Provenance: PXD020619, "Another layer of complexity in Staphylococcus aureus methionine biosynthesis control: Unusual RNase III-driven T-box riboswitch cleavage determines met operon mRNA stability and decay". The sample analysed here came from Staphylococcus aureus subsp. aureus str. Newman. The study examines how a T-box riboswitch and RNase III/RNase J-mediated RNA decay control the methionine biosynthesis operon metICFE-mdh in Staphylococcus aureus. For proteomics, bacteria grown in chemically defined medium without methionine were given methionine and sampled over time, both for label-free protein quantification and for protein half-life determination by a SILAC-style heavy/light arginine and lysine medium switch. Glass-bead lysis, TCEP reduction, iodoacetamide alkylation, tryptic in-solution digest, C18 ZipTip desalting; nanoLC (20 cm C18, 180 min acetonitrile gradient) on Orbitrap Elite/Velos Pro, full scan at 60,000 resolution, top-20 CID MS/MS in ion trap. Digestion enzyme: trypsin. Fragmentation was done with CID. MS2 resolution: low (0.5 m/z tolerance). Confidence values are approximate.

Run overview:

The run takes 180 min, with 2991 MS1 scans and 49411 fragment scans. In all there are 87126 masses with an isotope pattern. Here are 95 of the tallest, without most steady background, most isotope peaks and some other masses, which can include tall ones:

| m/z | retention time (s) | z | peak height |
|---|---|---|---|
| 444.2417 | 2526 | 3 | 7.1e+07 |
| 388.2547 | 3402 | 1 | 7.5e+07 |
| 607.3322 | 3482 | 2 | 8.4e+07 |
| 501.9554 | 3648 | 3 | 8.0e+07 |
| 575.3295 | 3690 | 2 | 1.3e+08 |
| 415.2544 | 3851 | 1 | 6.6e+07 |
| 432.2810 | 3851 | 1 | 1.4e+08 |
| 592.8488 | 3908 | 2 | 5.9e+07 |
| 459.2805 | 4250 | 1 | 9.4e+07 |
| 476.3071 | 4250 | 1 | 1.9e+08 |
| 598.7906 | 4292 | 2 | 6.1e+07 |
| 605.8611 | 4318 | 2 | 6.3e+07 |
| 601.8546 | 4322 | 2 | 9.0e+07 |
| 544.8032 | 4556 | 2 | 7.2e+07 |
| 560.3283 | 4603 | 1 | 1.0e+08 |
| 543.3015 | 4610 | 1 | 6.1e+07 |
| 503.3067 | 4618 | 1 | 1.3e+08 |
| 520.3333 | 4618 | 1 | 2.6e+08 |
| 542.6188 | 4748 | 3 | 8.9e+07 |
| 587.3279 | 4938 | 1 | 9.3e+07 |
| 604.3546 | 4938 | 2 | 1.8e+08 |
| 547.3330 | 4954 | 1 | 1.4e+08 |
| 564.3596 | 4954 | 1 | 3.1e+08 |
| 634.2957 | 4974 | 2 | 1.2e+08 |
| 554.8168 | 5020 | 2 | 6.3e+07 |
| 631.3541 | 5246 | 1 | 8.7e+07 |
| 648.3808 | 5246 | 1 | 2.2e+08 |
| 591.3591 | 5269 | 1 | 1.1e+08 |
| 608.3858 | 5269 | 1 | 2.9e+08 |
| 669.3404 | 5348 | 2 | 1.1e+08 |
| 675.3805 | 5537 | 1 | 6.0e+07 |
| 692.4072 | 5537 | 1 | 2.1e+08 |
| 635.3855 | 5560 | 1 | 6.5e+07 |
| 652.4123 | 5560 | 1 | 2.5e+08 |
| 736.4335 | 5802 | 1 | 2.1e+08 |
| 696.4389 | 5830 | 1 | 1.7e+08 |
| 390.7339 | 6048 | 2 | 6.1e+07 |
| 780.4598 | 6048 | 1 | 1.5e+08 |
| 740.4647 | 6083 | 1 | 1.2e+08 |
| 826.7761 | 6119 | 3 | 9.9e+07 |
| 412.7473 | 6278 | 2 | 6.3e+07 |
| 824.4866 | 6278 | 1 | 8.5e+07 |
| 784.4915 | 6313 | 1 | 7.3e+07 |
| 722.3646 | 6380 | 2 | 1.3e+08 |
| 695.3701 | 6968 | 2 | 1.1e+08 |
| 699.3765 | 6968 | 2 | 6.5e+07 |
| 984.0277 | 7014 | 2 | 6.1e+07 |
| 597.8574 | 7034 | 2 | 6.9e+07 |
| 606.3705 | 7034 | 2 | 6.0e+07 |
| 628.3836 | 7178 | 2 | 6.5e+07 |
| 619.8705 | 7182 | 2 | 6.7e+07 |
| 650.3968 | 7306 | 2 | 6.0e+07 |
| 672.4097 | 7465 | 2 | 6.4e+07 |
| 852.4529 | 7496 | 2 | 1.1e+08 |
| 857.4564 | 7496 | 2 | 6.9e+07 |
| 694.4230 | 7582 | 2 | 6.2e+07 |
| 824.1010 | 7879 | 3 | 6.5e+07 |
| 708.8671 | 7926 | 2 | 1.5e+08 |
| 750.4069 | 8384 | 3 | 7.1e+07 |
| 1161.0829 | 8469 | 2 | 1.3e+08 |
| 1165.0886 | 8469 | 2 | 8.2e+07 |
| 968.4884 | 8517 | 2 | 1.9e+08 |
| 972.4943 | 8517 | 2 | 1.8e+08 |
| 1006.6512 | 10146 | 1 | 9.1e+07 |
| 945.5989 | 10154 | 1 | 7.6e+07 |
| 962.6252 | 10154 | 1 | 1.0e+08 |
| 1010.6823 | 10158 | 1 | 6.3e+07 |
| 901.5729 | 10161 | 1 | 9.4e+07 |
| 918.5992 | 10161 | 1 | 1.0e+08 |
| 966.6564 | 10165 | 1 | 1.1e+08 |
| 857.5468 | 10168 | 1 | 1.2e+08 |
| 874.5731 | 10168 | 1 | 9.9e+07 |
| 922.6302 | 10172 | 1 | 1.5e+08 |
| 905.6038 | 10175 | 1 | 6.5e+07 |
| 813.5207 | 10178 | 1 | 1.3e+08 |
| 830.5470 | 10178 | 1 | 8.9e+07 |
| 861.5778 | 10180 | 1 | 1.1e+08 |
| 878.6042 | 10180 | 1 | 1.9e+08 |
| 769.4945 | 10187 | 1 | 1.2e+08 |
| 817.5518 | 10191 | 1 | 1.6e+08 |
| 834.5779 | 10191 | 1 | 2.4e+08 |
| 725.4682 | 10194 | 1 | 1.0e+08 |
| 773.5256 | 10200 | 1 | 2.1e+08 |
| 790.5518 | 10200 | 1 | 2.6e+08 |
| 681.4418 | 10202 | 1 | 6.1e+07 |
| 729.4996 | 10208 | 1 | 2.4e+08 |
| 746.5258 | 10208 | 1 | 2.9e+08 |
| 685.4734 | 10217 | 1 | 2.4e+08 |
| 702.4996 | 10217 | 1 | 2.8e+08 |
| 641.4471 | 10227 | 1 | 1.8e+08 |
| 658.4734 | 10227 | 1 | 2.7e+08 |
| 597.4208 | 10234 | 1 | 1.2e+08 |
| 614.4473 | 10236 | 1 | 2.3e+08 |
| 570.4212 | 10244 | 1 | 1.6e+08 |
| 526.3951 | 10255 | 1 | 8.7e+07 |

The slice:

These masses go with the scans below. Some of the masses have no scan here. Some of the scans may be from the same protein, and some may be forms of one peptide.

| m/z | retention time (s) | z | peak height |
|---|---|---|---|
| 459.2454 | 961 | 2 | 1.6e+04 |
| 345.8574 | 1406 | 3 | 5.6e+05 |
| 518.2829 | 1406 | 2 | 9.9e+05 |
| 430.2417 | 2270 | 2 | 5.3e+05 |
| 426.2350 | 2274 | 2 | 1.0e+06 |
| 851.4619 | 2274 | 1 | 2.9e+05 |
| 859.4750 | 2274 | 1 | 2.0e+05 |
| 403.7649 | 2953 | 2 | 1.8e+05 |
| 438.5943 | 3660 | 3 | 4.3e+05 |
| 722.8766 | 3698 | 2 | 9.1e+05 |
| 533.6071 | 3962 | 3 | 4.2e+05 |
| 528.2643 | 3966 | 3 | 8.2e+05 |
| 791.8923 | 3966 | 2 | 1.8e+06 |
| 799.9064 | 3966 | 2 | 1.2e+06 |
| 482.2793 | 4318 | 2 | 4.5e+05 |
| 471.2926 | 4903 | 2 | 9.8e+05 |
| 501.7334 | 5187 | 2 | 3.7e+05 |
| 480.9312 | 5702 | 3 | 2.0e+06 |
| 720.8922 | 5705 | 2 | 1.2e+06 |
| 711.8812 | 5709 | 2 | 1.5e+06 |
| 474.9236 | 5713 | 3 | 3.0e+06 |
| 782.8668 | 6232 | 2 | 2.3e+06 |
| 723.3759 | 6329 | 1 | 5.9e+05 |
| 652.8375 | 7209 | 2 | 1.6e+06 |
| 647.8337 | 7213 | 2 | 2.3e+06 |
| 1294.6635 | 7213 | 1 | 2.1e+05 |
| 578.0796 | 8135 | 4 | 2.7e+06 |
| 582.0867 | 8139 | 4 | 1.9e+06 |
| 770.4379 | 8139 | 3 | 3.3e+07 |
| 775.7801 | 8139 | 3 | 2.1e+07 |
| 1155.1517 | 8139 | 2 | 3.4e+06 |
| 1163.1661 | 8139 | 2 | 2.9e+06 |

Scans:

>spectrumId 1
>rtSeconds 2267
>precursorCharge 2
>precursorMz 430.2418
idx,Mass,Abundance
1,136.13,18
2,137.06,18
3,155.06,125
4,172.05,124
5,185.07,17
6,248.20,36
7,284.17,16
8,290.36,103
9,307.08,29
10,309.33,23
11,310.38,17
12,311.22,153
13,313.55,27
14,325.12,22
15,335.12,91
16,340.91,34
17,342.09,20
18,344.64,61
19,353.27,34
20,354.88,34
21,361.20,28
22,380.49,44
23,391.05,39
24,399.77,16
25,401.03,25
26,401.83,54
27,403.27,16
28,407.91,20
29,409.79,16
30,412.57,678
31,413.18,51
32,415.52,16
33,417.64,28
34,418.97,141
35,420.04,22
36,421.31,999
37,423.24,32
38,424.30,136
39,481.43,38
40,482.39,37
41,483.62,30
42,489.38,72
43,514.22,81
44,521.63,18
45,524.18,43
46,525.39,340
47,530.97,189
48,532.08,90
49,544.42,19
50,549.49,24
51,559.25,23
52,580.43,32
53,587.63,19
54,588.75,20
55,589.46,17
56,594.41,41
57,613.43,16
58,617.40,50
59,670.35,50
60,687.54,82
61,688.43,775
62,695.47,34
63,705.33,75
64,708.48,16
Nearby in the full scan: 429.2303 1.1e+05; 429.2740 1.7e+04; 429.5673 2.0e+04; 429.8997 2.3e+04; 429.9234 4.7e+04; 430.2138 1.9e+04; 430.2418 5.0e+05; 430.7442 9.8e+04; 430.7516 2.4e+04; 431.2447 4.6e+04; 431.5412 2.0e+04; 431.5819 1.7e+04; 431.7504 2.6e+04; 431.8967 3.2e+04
Possible peptides:
  GNYTLGVK(+8)	0.99
Source protein: Large ribosomal subunit protein uL5 (rplE, A6QJ80)
Peak identities:
- b2-17 or y1, 155.06
- b2, 172.05
- a3, 307.08
- y3, 311.22
- b3, 335.12
- parent-18(2+), 421.31
- y4, 424.30
- y5, 525.39
- y6-18, 670.35
- y6, 688.43
- b7, 705.33

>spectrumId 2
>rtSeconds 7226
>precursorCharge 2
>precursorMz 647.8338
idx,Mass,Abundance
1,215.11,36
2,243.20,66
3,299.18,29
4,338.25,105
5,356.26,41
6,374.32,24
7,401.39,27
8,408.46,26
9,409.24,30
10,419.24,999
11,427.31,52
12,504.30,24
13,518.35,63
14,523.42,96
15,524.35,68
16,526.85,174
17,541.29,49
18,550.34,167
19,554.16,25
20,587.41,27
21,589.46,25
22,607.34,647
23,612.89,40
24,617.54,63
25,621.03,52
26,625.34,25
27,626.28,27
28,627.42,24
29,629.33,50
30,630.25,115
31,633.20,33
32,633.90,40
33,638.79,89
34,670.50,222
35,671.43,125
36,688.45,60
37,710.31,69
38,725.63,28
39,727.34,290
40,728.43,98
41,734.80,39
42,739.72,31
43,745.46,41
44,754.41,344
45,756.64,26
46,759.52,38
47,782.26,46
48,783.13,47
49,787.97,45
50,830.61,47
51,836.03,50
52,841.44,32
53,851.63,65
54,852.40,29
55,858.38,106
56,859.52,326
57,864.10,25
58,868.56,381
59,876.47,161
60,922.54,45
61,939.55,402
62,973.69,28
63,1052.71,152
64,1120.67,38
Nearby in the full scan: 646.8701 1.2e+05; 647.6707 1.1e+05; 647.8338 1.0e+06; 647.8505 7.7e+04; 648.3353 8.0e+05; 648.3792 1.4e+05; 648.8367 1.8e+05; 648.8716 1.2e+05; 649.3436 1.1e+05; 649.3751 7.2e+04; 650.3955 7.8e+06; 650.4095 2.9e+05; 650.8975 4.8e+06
Possible peptides:
  ELLANFGMPFR	0.99
Source protein: Large ribosomal subunit protein uL5 (rplE, A6QJ80)
Peak identities:
- a2, 215.11
- b2, 243.20
- b3-18, 338.25
- b3, 356.26
- b4-18, 409.24
- y3, 419.24
- b4, 427.31
- b5-18, 523.42
- y9(2+), 526.85
- b5, 541.29
- y4, 550.34
- y5, 607.34
- parent-18(2+), 638.79
- b6-18, 670.50
- b6, 688.45
- b7-18, 727.34
- b7, 745.46
- y6, 754.41
- b8-18, 858.38
- b8-17, 859.52
- y7, 868.56
- b8, 876.47
- y8-17, 922.54
- y8, 939.55
- y9, 1052.71
- b10, 1120.67

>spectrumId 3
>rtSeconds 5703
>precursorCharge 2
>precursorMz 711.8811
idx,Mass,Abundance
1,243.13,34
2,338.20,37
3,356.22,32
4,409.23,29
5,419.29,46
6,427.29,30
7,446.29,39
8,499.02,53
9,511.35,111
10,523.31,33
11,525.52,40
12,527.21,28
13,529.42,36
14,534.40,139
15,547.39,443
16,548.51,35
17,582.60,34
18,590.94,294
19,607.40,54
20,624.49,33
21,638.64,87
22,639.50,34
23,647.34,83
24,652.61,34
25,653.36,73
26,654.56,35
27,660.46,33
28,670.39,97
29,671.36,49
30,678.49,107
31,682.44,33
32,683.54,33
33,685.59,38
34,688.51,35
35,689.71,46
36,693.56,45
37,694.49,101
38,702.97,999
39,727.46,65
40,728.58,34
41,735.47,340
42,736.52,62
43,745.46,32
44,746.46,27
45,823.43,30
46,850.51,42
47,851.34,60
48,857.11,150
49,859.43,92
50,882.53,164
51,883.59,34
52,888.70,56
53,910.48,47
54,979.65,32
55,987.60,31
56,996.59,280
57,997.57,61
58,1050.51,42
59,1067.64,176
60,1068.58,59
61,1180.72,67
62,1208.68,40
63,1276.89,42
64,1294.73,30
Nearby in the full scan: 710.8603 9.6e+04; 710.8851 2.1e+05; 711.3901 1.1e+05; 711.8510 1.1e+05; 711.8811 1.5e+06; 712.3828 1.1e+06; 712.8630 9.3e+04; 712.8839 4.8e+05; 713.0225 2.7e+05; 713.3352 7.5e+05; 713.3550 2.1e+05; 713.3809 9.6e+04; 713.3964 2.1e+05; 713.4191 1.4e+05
Compared with scan 2, this peptide measures about 128.09 Da heavier. Shared peaks include scan 2's b2, b3, b4, b6 and b7. Shifted by that mass: scan 2's y3 to 547.39 (y4 here), y4 to 678.49 (y5 here), y5 to 735.47 (y6 here), y6 to 882.53 (y7 here), y7 to 996.59 (y8 here).
Possible peptides:
  ELLANFGMPFRK	0.99
Source protein: Large ribosomal subunit protein uL5 (rplE, A6QJ80)
Peak identities:
- b2, 243.13
- b3-18, 338.20
- b3, 356.22
- b4-18, 409.23
- b4, 427.29
- y8(2+), 499.02
- b5-18, 523.31
- y4-18, 529.42
- y9(2+), 534.40
- y4, 547.39
- y4 M+1, 548.51
- y10(2+), 590.94
- y11(2+), 647.34
- b6-18, 670.39
- y5, 678.49
- b6, 688.51
- parent-18(2+), 702.97
- b7-18, 727.46
- b7-18 M+1, 728.58
- y6, 735.47
- y6 M+1, 736.52
- b7, 745.46
- b8-17, 859.43
- y7, 882.53
- y7 M+1, 883.59
- y8-17, 979.65
- y8, 996.59
- y8 M+1, 997.57
- y9-17, 1050.51
- y9, 1067.64
- y9 M+1, 1068.58
- y10, 1180.72

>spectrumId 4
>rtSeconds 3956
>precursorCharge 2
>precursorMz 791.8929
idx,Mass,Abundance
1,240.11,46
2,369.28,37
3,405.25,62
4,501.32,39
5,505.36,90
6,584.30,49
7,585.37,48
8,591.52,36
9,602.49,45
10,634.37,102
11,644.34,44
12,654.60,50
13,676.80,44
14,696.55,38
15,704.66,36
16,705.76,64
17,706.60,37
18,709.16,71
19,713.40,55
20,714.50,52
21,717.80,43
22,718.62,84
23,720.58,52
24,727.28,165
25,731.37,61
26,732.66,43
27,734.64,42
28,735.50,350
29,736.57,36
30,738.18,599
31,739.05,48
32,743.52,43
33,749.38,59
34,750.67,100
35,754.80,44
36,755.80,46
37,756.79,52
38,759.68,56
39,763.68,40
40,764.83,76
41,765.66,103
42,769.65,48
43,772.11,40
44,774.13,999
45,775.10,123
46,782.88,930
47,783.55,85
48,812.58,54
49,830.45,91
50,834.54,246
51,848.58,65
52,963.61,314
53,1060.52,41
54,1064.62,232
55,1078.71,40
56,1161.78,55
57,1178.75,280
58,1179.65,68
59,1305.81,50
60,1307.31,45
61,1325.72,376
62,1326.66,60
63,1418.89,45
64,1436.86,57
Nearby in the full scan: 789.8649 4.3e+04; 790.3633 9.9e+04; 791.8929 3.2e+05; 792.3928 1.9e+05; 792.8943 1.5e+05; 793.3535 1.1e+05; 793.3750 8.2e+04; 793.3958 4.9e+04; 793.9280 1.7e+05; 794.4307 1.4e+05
Possible peptides:
  EKFNTEVTENLMK	0.99
Source protein: Large ribosomal subunit protein uL5 (rplE, A6QJ80)
Peak identities:
- b3, 405.25
- b4-18, 501.32
- y4, 505.36
- b5-18, 602.49
- y5, 634.37
- y12-18(2+), 718.62
- y12(2+), 727.28
- b6-18, 731.37
- y6, 735.50
- y6 M+1, 736.57
- b6, 749.38
- parent-18(2+), 782.88
- b7-18, 830.45
- y7, 834.54
- b7, 848.58
- y8, 963.61
- b9-18, 1060.52
- y9, 1064.62
- b9, 1078.71
- y10, 1178.75
- y10 M+1, 1179.65
- b11, 1305.81
- y11, 1325.72
- y11 M+1, 1326.66
- b12-18, 1418.89

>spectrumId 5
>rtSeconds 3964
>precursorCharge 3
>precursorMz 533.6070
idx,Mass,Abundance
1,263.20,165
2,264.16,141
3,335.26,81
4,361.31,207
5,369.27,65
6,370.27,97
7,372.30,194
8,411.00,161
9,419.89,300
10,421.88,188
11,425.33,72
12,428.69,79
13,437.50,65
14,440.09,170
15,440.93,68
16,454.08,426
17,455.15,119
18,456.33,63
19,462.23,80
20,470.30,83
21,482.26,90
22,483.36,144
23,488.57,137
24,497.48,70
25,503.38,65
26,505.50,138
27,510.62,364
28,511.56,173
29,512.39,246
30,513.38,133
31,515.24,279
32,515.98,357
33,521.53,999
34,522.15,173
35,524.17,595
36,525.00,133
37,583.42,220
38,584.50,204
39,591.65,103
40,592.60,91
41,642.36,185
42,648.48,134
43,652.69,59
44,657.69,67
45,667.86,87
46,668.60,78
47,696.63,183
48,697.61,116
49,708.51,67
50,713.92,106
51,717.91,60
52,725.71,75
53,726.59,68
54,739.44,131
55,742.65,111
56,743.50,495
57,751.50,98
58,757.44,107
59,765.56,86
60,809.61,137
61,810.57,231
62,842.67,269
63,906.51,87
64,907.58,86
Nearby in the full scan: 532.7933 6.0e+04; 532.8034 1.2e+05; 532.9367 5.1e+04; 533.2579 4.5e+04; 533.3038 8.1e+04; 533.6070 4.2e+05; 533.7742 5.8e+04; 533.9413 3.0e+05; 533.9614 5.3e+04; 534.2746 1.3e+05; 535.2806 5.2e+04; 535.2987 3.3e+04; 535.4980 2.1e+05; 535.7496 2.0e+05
Possible peptides:
  EK(+8)FNTEVTENLMK(+8)	0.98
Source protein: Large ribosomal subunit protein uL5 (rplE, A6QJ80)
Peak identities:
- y6(2+), 372.30
- b7-18(2+), 419.89
- y7(2+), 421.88
- b7(2+), 428.69
- y5, 642.36
- b11(2+), 657.69
- y6, 743.50
- b6, 757.44
- y7, 842.67

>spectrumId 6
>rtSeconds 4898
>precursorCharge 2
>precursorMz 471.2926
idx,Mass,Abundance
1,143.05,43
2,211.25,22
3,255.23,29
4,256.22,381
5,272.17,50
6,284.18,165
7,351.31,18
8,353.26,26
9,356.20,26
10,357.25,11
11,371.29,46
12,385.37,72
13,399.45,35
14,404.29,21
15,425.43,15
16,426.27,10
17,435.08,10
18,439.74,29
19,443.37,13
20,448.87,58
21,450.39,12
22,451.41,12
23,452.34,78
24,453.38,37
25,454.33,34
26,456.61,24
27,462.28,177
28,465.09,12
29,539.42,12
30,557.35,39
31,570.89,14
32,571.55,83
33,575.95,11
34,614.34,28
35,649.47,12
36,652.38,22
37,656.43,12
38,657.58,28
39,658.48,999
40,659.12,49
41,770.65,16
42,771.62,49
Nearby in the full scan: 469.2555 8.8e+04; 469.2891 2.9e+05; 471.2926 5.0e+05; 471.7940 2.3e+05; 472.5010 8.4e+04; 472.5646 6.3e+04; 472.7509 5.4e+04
Possible peptides:
  (cam)-LISVSLPR	0.85
Source protein: Large ribosomal subunit protein uL5 (rplE, A6QJ80)
Peak identities:
- a1, 143.05
- y2-17, 255.23
- a2, 256.22
- y2, 272.17
- b2, 284.18
- b3-18, 353.26
- b3, 371.29
- y3, 385.37
- b4-18, 452.34
- parent-18(2+), 462.28
- b5, 557.35
- y5, 571.55
- b6-18, 652.38
- y6, 658.48
- y7, 771.62

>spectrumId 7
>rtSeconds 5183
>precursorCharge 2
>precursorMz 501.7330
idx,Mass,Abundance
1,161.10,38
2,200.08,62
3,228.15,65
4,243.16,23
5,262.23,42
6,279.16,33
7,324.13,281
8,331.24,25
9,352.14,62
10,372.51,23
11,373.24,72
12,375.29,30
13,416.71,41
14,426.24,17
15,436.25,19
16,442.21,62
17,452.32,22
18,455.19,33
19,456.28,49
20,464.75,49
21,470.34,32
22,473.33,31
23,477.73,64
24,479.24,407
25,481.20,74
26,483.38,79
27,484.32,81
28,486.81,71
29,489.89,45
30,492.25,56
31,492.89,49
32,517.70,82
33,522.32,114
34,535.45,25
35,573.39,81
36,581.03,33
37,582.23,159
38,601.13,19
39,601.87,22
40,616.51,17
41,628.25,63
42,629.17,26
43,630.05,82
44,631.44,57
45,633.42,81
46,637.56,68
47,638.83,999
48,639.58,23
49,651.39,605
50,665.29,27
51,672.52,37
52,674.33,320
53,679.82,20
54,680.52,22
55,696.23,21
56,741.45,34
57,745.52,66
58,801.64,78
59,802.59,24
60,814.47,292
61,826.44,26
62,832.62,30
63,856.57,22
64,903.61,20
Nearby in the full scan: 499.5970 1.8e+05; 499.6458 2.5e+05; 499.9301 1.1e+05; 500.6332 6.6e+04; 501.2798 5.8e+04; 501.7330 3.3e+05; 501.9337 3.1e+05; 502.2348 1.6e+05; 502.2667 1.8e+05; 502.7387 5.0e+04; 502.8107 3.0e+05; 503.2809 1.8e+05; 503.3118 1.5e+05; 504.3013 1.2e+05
Possible peptides:
  (cam)-MYEFLDK	0.75
Source protein: Large ribosomal subunit protein uL5 (rplE, A6QJ80), if the peptide is right
Peak identities:
- a1, 161.10
- y2, 262.23
- a2, 324.13
- b2, 352.14
- y3, 375.29
- b3, 481.20
- y4, 522.32
- b4, 628.25
- b4 M+1, 629.17
- y5-18, 633.42
- y5, 651.39
- b5, 741.45
- y6, 814.47

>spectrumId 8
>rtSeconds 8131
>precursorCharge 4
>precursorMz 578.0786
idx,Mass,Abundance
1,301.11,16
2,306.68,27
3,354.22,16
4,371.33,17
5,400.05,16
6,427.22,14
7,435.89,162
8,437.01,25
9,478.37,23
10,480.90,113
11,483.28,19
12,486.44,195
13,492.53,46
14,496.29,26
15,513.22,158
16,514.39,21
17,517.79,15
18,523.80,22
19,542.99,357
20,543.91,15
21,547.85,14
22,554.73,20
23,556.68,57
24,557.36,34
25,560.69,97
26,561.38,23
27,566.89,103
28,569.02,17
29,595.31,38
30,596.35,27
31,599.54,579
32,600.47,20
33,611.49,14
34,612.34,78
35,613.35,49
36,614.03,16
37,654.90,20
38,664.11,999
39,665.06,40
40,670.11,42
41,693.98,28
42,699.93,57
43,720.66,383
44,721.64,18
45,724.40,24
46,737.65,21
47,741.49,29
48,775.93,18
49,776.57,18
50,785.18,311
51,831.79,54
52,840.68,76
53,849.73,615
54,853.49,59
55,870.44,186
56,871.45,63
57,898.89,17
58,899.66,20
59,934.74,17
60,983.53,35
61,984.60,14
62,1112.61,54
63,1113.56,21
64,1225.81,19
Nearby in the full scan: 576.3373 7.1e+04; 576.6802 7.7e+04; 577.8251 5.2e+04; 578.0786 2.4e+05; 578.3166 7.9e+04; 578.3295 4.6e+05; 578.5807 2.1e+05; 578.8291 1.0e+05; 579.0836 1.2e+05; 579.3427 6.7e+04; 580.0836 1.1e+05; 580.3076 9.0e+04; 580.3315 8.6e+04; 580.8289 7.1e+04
Possible peptides:
  VLDNAVEELELITGQKPLVTK	0.99
Source protein: Large ribosomal subunit protein uL5 (rplE, A6QJ80)
Peak identities:
- y8(2+) or b8(2+), 435.89
- y13(3+), 480.90
- y9(2+), 486.44
- b5-17, 496.29
- b5, 513.22
- b5 M+1, 514.39
- y10(2+), 542.99
- y5, 557.36
- y15-18(3+), 560.69
- y15(3+), 566.89
- b6-17, 595.31
- y11(2+), 599.54
- b6, 612.34
- y12(2+), 664.11
- b12(2+), 670.11
- y13(2+) or b13(2+), 720.66
- b7-17, 724.40
- b7, 741.49
- y14(2+), 785.18
- y15(2+), 849.73
- y8 or b8, 870.44
- b9, 983.53
- b9 M+1, 984.60
- b10, 1112.61
- b10 M+1, 1113.56

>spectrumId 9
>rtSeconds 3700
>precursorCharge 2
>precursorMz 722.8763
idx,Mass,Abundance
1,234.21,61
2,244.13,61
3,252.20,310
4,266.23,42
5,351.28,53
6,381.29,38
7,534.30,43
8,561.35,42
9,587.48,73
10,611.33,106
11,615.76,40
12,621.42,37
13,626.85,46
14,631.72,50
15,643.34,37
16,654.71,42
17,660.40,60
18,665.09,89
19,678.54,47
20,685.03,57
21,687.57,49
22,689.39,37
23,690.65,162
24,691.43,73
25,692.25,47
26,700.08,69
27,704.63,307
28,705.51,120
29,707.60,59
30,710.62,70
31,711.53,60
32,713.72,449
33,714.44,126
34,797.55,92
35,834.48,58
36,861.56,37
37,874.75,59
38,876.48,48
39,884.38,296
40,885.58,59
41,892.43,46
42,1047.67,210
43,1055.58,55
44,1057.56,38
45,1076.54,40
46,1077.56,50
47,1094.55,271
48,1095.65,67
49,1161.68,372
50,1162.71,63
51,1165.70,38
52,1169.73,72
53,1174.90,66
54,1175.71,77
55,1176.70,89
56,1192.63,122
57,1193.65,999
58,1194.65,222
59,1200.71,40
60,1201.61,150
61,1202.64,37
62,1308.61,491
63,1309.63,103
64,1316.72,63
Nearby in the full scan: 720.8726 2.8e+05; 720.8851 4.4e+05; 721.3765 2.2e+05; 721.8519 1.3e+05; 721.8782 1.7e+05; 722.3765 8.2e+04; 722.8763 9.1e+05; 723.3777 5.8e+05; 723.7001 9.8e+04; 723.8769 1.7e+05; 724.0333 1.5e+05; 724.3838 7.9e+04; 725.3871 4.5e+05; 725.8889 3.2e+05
Possible peptides:
  K(+8)FNYSSVMEVPK(+8)	0.99
Source protein: Large ribosomal subunit protein uL5 (rplE, A6QJ80)
Peak identities:
- y2-18, 234.21
- y2, 252.20
- b2-18, 266.23
- y3, 351.28
- b3-17, 381.29
- b4, 561.35
- y5, 611.33
- y6, 710.62
- parent-18(2+), 713.72
- y7, 797.55
- b7, 834.48
- y8, 884.38
- y9, 1047.67
- b9-18, 1076.54
- b9-17, 1077.56
- b9, 1094.55
- b9 M+1, 1095.65
- y10, 1161.68
- y10 M+1, 1162.71
- a10, 1165.70
- b10-18, 1175.71
- b10-17, 1176.70
- b10, 1193.65
- b10 M+1, 1194.65
- y11, 1308.61
- y11 M+1, 1309.63

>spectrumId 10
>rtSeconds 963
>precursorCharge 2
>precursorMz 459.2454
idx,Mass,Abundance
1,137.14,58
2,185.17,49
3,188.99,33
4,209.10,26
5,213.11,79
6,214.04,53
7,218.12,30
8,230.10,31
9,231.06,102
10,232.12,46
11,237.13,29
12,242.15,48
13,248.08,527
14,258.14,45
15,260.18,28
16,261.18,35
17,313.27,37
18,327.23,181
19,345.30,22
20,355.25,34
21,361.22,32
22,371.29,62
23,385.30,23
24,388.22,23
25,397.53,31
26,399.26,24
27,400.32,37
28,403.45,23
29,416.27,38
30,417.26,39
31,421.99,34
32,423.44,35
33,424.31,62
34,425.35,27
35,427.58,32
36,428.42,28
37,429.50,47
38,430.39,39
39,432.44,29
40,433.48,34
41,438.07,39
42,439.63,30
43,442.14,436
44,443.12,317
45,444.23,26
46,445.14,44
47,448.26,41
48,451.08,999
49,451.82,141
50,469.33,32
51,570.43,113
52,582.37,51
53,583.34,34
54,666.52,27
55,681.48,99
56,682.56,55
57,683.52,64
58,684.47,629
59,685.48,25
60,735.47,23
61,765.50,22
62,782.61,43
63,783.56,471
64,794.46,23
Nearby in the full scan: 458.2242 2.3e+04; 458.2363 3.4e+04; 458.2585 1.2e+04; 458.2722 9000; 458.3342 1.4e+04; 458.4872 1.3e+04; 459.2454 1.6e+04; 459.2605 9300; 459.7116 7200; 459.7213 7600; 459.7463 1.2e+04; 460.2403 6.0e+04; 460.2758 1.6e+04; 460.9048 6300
Possible peptides:
  HVVPNEGR(+10)	0.60
Source protein: Uncharacterized protein (NWMN_1197, A0A0H3K7U2), if the peptide is right
Peak identities:
- y1, 185.17
- b2, 237.13
- y2, 242.15
- y3, 371.29
- y5, 582.37
- y6, 681.48
- y6 M+1, 682.56

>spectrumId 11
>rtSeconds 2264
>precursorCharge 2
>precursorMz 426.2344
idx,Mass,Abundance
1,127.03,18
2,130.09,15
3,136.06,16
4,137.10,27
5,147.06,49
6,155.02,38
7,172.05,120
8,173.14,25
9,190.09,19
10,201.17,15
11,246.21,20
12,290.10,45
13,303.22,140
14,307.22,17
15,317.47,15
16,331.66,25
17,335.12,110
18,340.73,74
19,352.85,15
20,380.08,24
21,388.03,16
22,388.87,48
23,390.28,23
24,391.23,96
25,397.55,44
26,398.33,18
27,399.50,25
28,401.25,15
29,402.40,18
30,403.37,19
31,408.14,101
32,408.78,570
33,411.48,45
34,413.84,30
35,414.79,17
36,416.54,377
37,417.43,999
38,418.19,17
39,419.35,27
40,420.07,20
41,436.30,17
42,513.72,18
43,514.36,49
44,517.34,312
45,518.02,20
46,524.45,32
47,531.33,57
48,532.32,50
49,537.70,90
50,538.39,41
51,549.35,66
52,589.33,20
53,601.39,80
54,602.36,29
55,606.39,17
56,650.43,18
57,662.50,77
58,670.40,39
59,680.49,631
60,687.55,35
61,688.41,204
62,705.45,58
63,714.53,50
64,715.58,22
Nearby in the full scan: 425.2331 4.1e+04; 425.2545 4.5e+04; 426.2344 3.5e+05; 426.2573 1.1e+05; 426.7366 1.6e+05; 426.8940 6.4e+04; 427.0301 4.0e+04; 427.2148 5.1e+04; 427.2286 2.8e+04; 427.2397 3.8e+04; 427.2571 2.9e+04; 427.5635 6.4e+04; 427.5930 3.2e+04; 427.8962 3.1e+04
Relative to scan 1, this peptide measures about 8.01 Da lighter. Recurring here: scan 1's b2, b3 and b7. Shifted by that mass: scan 1's y3 to 303.22, y4 to 416.54, y5 to 517.34, y6 to 680.49.
Possible peptides:
  GNYTLGVK	0.99
Source protein: Large ribosomal subunit protein uL5 (rplE, A6QJ80)
Peak identities:
- y1, 147.06
- b2-17, 155.02
- b2, 172.05
- y2, 246.21
- y3, 303.22
- b3, 335.12
- a4, 408.14
- y4, 416.54
- parent-18(2+), 417.43
- y5, 517.34
- b5-18, 531.33
- b5, 549.35
- b6-17, 589.33
- y6-18, 662.50
- y6, 680.49
- b7-17, 688.41
- b7, 705.45

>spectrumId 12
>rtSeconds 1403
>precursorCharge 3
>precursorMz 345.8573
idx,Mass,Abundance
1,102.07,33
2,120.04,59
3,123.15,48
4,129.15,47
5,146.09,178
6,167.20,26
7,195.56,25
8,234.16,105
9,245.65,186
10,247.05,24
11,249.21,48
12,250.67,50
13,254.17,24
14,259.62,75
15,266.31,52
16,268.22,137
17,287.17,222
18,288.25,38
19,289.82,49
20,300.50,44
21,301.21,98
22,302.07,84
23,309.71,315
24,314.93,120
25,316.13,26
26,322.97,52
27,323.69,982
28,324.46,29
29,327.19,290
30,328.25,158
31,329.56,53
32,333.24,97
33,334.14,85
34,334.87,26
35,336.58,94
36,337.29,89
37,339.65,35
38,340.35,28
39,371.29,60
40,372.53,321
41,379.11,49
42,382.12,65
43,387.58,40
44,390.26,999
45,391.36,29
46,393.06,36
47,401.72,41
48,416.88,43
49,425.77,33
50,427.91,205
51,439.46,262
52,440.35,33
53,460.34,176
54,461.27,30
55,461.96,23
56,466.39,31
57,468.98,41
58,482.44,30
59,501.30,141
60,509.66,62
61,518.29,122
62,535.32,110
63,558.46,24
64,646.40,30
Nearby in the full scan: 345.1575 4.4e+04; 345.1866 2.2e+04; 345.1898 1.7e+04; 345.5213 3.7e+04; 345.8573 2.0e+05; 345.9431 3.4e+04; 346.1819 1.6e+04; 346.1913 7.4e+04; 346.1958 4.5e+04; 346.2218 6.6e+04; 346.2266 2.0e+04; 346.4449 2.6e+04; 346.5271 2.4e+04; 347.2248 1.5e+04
Possible peptides:
  VRDFQGVSK	0.99
Source protein: Large ribosomal subunit protein uL5 (rplE, A6QJ80)
Peak identities:
- imm F, 120.04
- y2, 234.16
- b5(2+), 323.69
- y3, 333.24
- b3, 371.29
- y4, 390.26
- y4 M+1, 391.36
- b7(2+), 401.72
- y5-17 or b4-17, 501.30
- y5 or b4, 518.29
- b5, 646.40

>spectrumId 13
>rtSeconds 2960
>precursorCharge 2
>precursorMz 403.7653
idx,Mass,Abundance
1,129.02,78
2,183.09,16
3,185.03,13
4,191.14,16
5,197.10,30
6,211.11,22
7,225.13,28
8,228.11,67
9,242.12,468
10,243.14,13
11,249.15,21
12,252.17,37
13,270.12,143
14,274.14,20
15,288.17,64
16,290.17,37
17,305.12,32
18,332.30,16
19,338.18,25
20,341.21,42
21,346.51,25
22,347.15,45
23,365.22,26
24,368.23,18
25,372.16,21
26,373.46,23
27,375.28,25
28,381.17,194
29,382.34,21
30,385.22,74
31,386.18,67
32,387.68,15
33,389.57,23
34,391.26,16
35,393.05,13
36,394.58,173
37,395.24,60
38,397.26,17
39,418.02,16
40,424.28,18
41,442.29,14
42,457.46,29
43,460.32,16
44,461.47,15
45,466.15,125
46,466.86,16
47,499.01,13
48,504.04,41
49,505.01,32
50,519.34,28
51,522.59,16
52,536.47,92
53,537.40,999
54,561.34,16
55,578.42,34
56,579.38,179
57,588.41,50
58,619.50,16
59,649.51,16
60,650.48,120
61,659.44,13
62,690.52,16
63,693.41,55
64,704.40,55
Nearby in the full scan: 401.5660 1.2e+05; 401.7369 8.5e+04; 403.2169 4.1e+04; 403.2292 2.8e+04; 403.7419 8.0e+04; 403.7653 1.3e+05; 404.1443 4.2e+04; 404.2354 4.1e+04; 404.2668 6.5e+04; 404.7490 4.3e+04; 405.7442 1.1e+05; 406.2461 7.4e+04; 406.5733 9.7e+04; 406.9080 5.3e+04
Possible peptides:
  QLVTLPK(+8)	0.85
Source protein: Uncharacterized protein (NWMN_2276, A0A0H3KA64)
Peak identities:
- b2-17, 225.13
- b2, 242.12
- y2, 252.17
- b3, 341.21
- y3-18, 347.15
- y3, 365.22
- parent-18(2+), 394.58
- y4, 466.15
- b5-18, 537.40

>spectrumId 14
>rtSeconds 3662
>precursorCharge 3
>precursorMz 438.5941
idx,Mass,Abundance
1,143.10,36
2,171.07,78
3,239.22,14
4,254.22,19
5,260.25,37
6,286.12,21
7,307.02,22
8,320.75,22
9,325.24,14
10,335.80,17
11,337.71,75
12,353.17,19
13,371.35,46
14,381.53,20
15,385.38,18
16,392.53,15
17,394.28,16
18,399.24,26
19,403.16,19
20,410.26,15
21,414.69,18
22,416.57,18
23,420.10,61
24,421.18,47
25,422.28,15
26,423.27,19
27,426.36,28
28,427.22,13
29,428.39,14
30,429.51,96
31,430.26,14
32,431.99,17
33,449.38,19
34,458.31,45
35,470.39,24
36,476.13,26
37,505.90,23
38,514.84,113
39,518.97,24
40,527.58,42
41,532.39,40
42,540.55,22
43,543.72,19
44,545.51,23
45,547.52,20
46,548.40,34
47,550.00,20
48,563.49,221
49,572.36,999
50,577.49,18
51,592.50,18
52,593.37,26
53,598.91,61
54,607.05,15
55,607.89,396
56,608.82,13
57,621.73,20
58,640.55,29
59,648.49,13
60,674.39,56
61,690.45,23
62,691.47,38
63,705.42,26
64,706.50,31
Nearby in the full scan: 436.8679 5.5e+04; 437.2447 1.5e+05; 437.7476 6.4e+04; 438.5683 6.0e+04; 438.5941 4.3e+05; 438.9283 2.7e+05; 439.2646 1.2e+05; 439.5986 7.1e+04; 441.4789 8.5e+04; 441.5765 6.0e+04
Possible peptides:
  VADIKIPTSEIK	0.99
Source protein: UPF0457 protein SAV2173 (SAV2173, Q931G8)
Peak identities:
- a2, 143.10
- b2, 171.07
- y2, 260.25
- b3, 286.12
- b6(2+), 320.75
- b4, 399.24
- y9(2+), 514.84
- y10-18(2+), 563.49
- y10(2+), 572.36
- y11(2+), 607.89
- b6, 640.55
- y6, 674.39

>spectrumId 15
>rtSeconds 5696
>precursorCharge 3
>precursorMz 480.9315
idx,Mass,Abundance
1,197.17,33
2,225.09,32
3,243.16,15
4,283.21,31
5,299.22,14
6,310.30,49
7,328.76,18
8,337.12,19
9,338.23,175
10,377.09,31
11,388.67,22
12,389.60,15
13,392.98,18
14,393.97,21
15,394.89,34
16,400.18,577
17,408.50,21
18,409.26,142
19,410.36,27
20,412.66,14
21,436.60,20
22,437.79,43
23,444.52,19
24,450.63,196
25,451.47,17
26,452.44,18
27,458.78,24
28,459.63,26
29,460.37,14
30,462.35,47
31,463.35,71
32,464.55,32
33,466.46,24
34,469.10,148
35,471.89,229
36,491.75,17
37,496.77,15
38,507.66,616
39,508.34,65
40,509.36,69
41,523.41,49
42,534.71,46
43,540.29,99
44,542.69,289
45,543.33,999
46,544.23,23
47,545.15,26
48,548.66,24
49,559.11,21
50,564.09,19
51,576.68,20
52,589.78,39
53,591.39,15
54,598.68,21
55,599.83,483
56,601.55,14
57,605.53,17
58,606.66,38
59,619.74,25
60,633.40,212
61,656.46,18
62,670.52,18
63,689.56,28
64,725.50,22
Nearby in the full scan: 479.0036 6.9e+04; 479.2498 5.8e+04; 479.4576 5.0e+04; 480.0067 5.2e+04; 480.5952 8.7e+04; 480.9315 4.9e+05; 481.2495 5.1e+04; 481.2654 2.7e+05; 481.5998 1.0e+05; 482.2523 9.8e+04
Against scan 3, this peptide measures about 18.03 Da heavier. Shifted by that mass, divided by the ion's charge: scan 3's y8(2+) to 507.66, y9(2+) to 543.33, y10(2+) to 599.83.
Possible peptides:
  ELLANFGMPFR(+10)K(+8)	0.99
Source protein: Large ribosomal subunit protein uL5 (rplE, A6QJ80)
Peak identities:
- b2-18, 225.09
- b3-18, 338.23
- y10(3+), 400.18
- b4-18, 409.26
- b4-18 M+1, 410.36
- y7(2+), 450.63
- y8(2+), 507.66
- y9(2+), 543.33
- y10(2+), 599.83

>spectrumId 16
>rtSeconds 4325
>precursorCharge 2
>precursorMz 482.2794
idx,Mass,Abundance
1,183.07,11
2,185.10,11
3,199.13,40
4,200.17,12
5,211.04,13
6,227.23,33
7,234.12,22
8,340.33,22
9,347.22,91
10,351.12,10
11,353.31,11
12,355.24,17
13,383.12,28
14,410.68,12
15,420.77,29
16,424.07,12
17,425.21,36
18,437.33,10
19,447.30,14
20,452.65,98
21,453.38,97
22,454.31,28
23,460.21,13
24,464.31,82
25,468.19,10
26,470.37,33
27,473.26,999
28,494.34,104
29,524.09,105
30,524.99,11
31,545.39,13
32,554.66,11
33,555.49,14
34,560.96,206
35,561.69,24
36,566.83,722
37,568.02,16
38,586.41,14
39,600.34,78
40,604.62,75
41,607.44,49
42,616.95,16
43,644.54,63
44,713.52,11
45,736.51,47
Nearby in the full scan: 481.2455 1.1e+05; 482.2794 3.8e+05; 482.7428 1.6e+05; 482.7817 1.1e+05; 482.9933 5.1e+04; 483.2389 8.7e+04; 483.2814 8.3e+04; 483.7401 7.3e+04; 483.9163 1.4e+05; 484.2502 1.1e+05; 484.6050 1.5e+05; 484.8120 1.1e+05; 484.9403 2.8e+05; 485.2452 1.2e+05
Possible peptides:
  QVELFLSK	0.99
Source protein: Para-aminobenzoate synthase component II (pabA, A0A0H3K6Q7)
Peak identities:
- y2, 234.12
- b3-17, 340.33
- y3, 347.22
- b4-17, 453.38
- b4-17 M+1, 454.31
- b4, 470.37
- parent-18(2+), 473.26
- y4, 494.34
- b5-17, 600.34
- y5, 607.44
- y6, 736.51

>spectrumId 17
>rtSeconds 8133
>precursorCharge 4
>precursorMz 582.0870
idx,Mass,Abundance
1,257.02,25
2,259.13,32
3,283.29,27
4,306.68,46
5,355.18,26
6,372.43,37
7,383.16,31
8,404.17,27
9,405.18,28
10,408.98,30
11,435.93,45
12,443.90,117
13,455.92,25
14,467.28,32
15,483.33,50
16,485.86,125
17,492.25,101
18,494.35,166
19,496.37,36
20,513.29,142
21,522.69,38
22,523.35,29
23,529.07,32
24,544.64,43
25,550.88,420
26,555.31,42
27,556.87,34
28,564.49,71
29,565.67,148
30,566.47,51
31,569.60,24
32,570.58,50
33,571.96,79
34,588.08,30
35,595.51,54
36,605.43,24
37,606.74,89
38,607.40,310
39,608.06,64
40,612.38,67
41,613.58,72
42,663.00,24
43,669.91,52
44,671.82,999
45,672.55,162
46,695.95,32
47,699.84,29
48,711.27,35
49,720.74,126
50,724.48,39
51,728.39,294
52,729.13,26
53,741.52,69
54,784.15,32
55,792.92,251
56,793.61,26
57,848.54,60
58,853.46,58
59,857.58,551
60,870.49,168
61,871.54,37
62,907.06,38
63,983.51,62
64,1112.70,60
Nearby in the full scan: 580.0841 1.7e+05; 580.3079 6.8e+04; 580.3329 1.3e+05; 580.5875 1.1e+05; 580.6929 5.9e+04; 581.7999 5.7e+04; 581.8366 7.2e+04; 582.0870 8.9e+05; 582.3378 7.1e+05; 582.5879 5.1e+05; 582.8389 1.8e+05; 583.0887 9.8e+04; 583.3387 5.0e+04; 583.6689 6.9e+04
Compared with scan 8, the neutral mass is about 16.03 Da heavier. Shared peaks include that scan's b5, b6, b7, b9 and b10. Moved by the same mass, divided by the ion's charge: scan 8's y9(2+) to 494.35, y10(2+) to 550.88, y11(2+) to 607.40, y12(2+) to 671.82, y14(2+) to 792.92.
Possible peptides:
  VLDNAVEELELITGQK(+8)PLVTK(+8)	0.99
Source protein: Large ribosomal subunit protein uL5 (rplE, A6QJ80)
Peak identities:
- y3, 355.18
- y8(2+), 443.90
- b9(2+), 492.25
- y9(2+), 494.35
- b5, 513.29
- y10(2+), 550.88
- y5, 565.67
- y5 M+1, 566.47
- y11(2+), 607.40
- b6, 612.38
- y12(2+), 671.82
- b13(2+), 720.74
- y13(2+), 728.39
- b7, 741.52
- y14(2+), 792.92
- b8-17, 853.46
- y15(2+), 857.58
- b8, 870.49
- b8 M+1, 871.54
- y16(2+), 907.06
- b9, 983.51
- b10, 1112.70

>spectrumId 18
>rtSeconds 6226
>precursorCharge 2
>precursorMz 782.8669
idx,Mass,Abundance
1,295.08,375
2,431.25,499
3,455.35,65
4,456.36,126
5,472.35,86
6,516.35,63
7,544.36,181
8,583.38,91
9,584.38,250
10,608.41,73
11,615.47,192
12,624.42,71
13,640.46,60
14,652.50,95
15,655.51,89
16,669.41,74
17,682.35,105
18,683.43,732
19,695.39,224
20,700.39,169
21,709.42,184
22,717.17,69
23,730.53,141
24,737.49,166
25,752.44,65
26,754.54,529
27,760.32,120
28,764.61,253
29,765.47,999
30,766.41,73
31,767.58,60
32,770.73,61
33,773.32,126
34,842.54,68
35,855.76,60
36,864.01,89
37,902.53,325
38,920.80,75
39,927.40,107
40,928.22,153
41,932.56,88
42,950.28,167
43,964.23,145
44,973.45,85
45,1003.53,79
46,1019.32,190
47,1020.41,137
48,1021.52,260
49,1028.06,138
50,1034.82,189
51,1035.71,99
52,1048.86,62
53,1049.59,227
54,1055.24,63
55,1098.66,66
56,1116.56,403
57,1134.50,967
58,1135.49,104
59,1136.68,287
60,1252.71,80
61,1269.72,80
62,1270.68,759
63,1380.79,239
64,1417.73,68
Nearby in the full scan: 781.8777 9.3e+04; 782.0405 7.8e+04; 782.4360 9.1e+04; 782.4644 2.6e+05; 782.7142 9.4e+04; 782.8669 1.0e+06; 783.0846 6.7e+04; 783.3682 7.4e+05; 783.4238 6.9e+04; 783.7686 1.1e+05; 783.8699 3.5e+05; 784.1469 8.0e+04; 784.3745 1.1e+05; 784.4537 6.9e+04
Possible peptides:
  IADESFDGDALK(+8)FE	0.99
Source protein: Ferredoxin (fer, A0A0H3K8P4)
Peak identities:
- y2, 295.08
- y3, 431.25
- b5, 516.35
- y4, 544.36
- y5, 615.47
- y11-18(2+), 624.42
- b13(2+), 709.42
- y6, 730.53
- b7-18, 760.32
- y8, 902.53
- b9-18, 932.56
- b9, 950.28
- b10-18, 1003.53
- b10, 1021.52
- y9, 1049.59
- b11-18, 1116.56
- b11, 1134.50
- b11 M+1, 1135.49
- y10, 1136.68
- b12-18, 1252.71
- b12, 1270.68
- y12, 1380.79
- b13, 1417.73

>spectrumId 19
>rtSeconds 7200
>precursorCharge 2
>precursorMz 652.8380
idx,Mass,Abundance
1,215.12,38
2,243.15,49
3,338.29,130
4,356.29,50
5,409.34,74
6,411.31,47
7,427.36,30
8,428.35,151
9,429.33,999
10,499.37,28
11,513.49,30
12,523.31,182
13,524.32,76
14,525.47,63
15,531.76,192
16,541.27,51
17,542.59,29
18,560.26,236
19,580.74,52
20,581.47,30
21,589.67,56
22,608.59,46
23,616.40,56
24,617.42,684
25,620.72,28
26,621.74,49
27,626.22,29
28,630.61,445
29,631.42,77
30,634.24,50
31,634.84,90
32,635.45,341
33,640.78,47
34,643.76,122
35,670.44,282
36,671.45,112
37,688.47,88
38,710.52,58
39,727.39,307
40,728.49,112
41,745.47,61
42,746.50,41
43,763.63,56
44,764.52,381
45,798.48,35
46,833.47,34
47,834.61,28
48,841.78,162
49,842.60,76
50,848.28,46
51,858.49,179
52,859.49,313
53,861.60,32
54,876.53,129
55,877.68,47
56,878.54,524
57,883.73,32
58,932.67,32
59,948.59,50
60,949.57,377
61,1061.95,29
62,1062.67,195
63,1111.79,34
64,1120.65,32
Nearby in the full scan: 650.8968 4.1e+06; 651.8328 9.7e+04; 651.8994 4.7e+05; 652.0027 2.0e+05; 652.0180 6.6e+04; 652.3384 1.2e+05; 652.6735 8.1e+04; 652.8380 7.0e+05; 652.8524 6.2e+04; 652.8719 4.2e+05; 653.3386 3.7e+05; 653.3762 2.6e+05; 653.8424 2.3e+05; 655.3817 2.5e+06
Against scan 2, this peptide measures about 10.01 Da heavier. Recurring here: that scan's b2, b3, b4, b5, b6, b7, b8 and b10. Moved by the same mass: scan 2's y3 to 429.33, y4 to 560.26, y5 to 617.42, y6 to 764.52, y7 to 878.54.
Possible peptides:
  ELLANFGMPFR(+10)	0.99
Source protein: Large ribosomal subunit protein uL5 (rplE, A6QJ80)
Peak identities:
- b2, 243.15
- b3-18, 338.29
- b3, 356.29
- b4-18, 409.34
- y3-18, 411.31
- b4, 427.36
- y3, 429.33
- b5-18, 523.31
- y9(2+), 531.76
- b5, 541.27
- y4, 560.26
- y5, 617.42
- parent-18(2+), 643.76
- b6-18, 670.44
- b6, 688.47
- b7-18, 727.39
- b7, 745.47
- y6, 764.52
- b8-18, 858.49
- b8-17, 859.49
- b8, 876.53
- b8 M+1, 877.68
- y7, 878.54
- y8, 949.57
- y9, 1062.67
- b10, 1120.65

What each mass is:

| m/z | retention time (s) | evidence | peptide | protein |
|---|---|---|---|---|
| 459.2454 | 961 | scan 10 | HVVPNEGR(+10) (uncertain) | Uncharacterized protein (A0A0H3K7U2), if the peptide is right |
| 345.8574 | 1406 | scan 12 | VRDFQGVSK | rplE |
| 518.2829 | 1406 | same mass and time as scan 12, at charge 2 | VRDFQGVSK | rplE |
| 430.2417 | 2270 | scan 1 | GNYTLGVK(+8) | rplE |
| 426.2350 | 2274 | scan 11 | GNYTLGVK | rplE |
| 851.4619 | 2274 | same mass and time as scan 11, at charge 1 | GNYTLGVK | rplE |
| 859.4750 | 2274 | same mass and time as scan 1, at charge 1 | GNYTLGVK(+8) | rplE |
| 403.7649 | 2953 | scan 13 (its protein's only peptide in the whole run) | QLVTLPK(+8) | Uncharacterized protein (A0A0H3KA64) (rests on one peptide) |
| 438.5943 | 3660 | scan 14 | VADIKIPTSEIK | SAV2173 |
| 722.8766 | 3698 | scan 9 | K(+8)FNYSSVMEVPK(+8) | rplE |
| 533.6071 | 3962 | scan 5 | EK(+8)FNTEVTENLMK(+8) | rplE |
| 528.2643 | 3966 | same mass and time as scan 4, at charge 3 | EKFNTEVTENLMK | rplE |
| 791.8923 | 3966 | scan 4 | EKFNTEVTENLMK | rplE |
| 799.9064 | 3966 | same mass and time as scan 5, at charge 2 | EK(+8)FNTEVTENLMK(+8) | rplE |
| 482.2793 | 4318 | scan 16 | QVELFLSK | pabA |
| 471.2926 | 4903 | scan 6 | (cam)-LISVSLPR | rplE |
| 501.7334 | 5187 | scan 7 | (cam)-MYEFLDK (uncertain) | rplE, if the peptide is right |
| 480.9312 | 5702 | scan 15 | ELLANFGMPFR(+10)K(+8) | rplE |
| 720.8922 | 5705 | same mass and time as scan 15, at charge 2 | ELLANFGMPFR(+10)K(+8) | rplE |
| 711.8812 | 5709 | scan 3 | ELLANFGMPFRK | rplE |
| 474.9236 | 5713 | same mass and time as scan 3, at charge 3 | ELLANFGMPFRK | rplE |
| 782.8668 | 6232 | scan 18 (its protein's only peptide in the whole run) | IADESFDGDALK(+8)FE | fer (rests on one peptide) |
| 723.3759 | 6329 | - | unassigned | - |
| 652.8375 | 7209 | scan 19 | ELLANFGMPFR(+10) | rplE |
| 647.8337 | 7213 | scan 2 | ELLANFGMPFR | rplE |
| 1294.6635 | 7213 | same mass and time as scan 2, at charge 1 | ELLANFGMPFR | rplE |
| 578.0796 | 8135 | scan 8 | VLDNAVEELELITGQKPLVTK | rplE |
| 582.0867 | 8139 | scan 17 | VLDNAVEELELITGQK(+8)PLVTK(+8) | rplE |
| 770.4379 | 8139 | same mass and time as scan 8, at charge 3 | VLDNAVEELELITGQKPLVTK | rplE |
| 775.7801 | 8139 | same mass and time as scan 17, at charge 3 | VLDNAVEELELITGQK(+8)PLVTK(+8) | rplE |
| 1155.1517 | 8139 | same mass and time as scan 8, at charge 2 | VLDNAVEELELITGQKPLVTK | rplE |
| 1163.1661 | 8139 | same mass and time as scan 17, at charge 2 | VLDNAVEELELITGQK(+8)PLVTK(+8) | rplE |

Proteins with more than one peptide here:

- Scans 1, 2, 3, 4, 5, 6, 8, 9, 11, 12, 15, 17 and 19: 8 peptides of Large ribosomal subunit protein uL5 (rplE, A6QJ80). These scans cover residues 6-30, 49-69, 103-119, 126-133 and 168-179 of its 179 residues. Scan 7 may belong here too.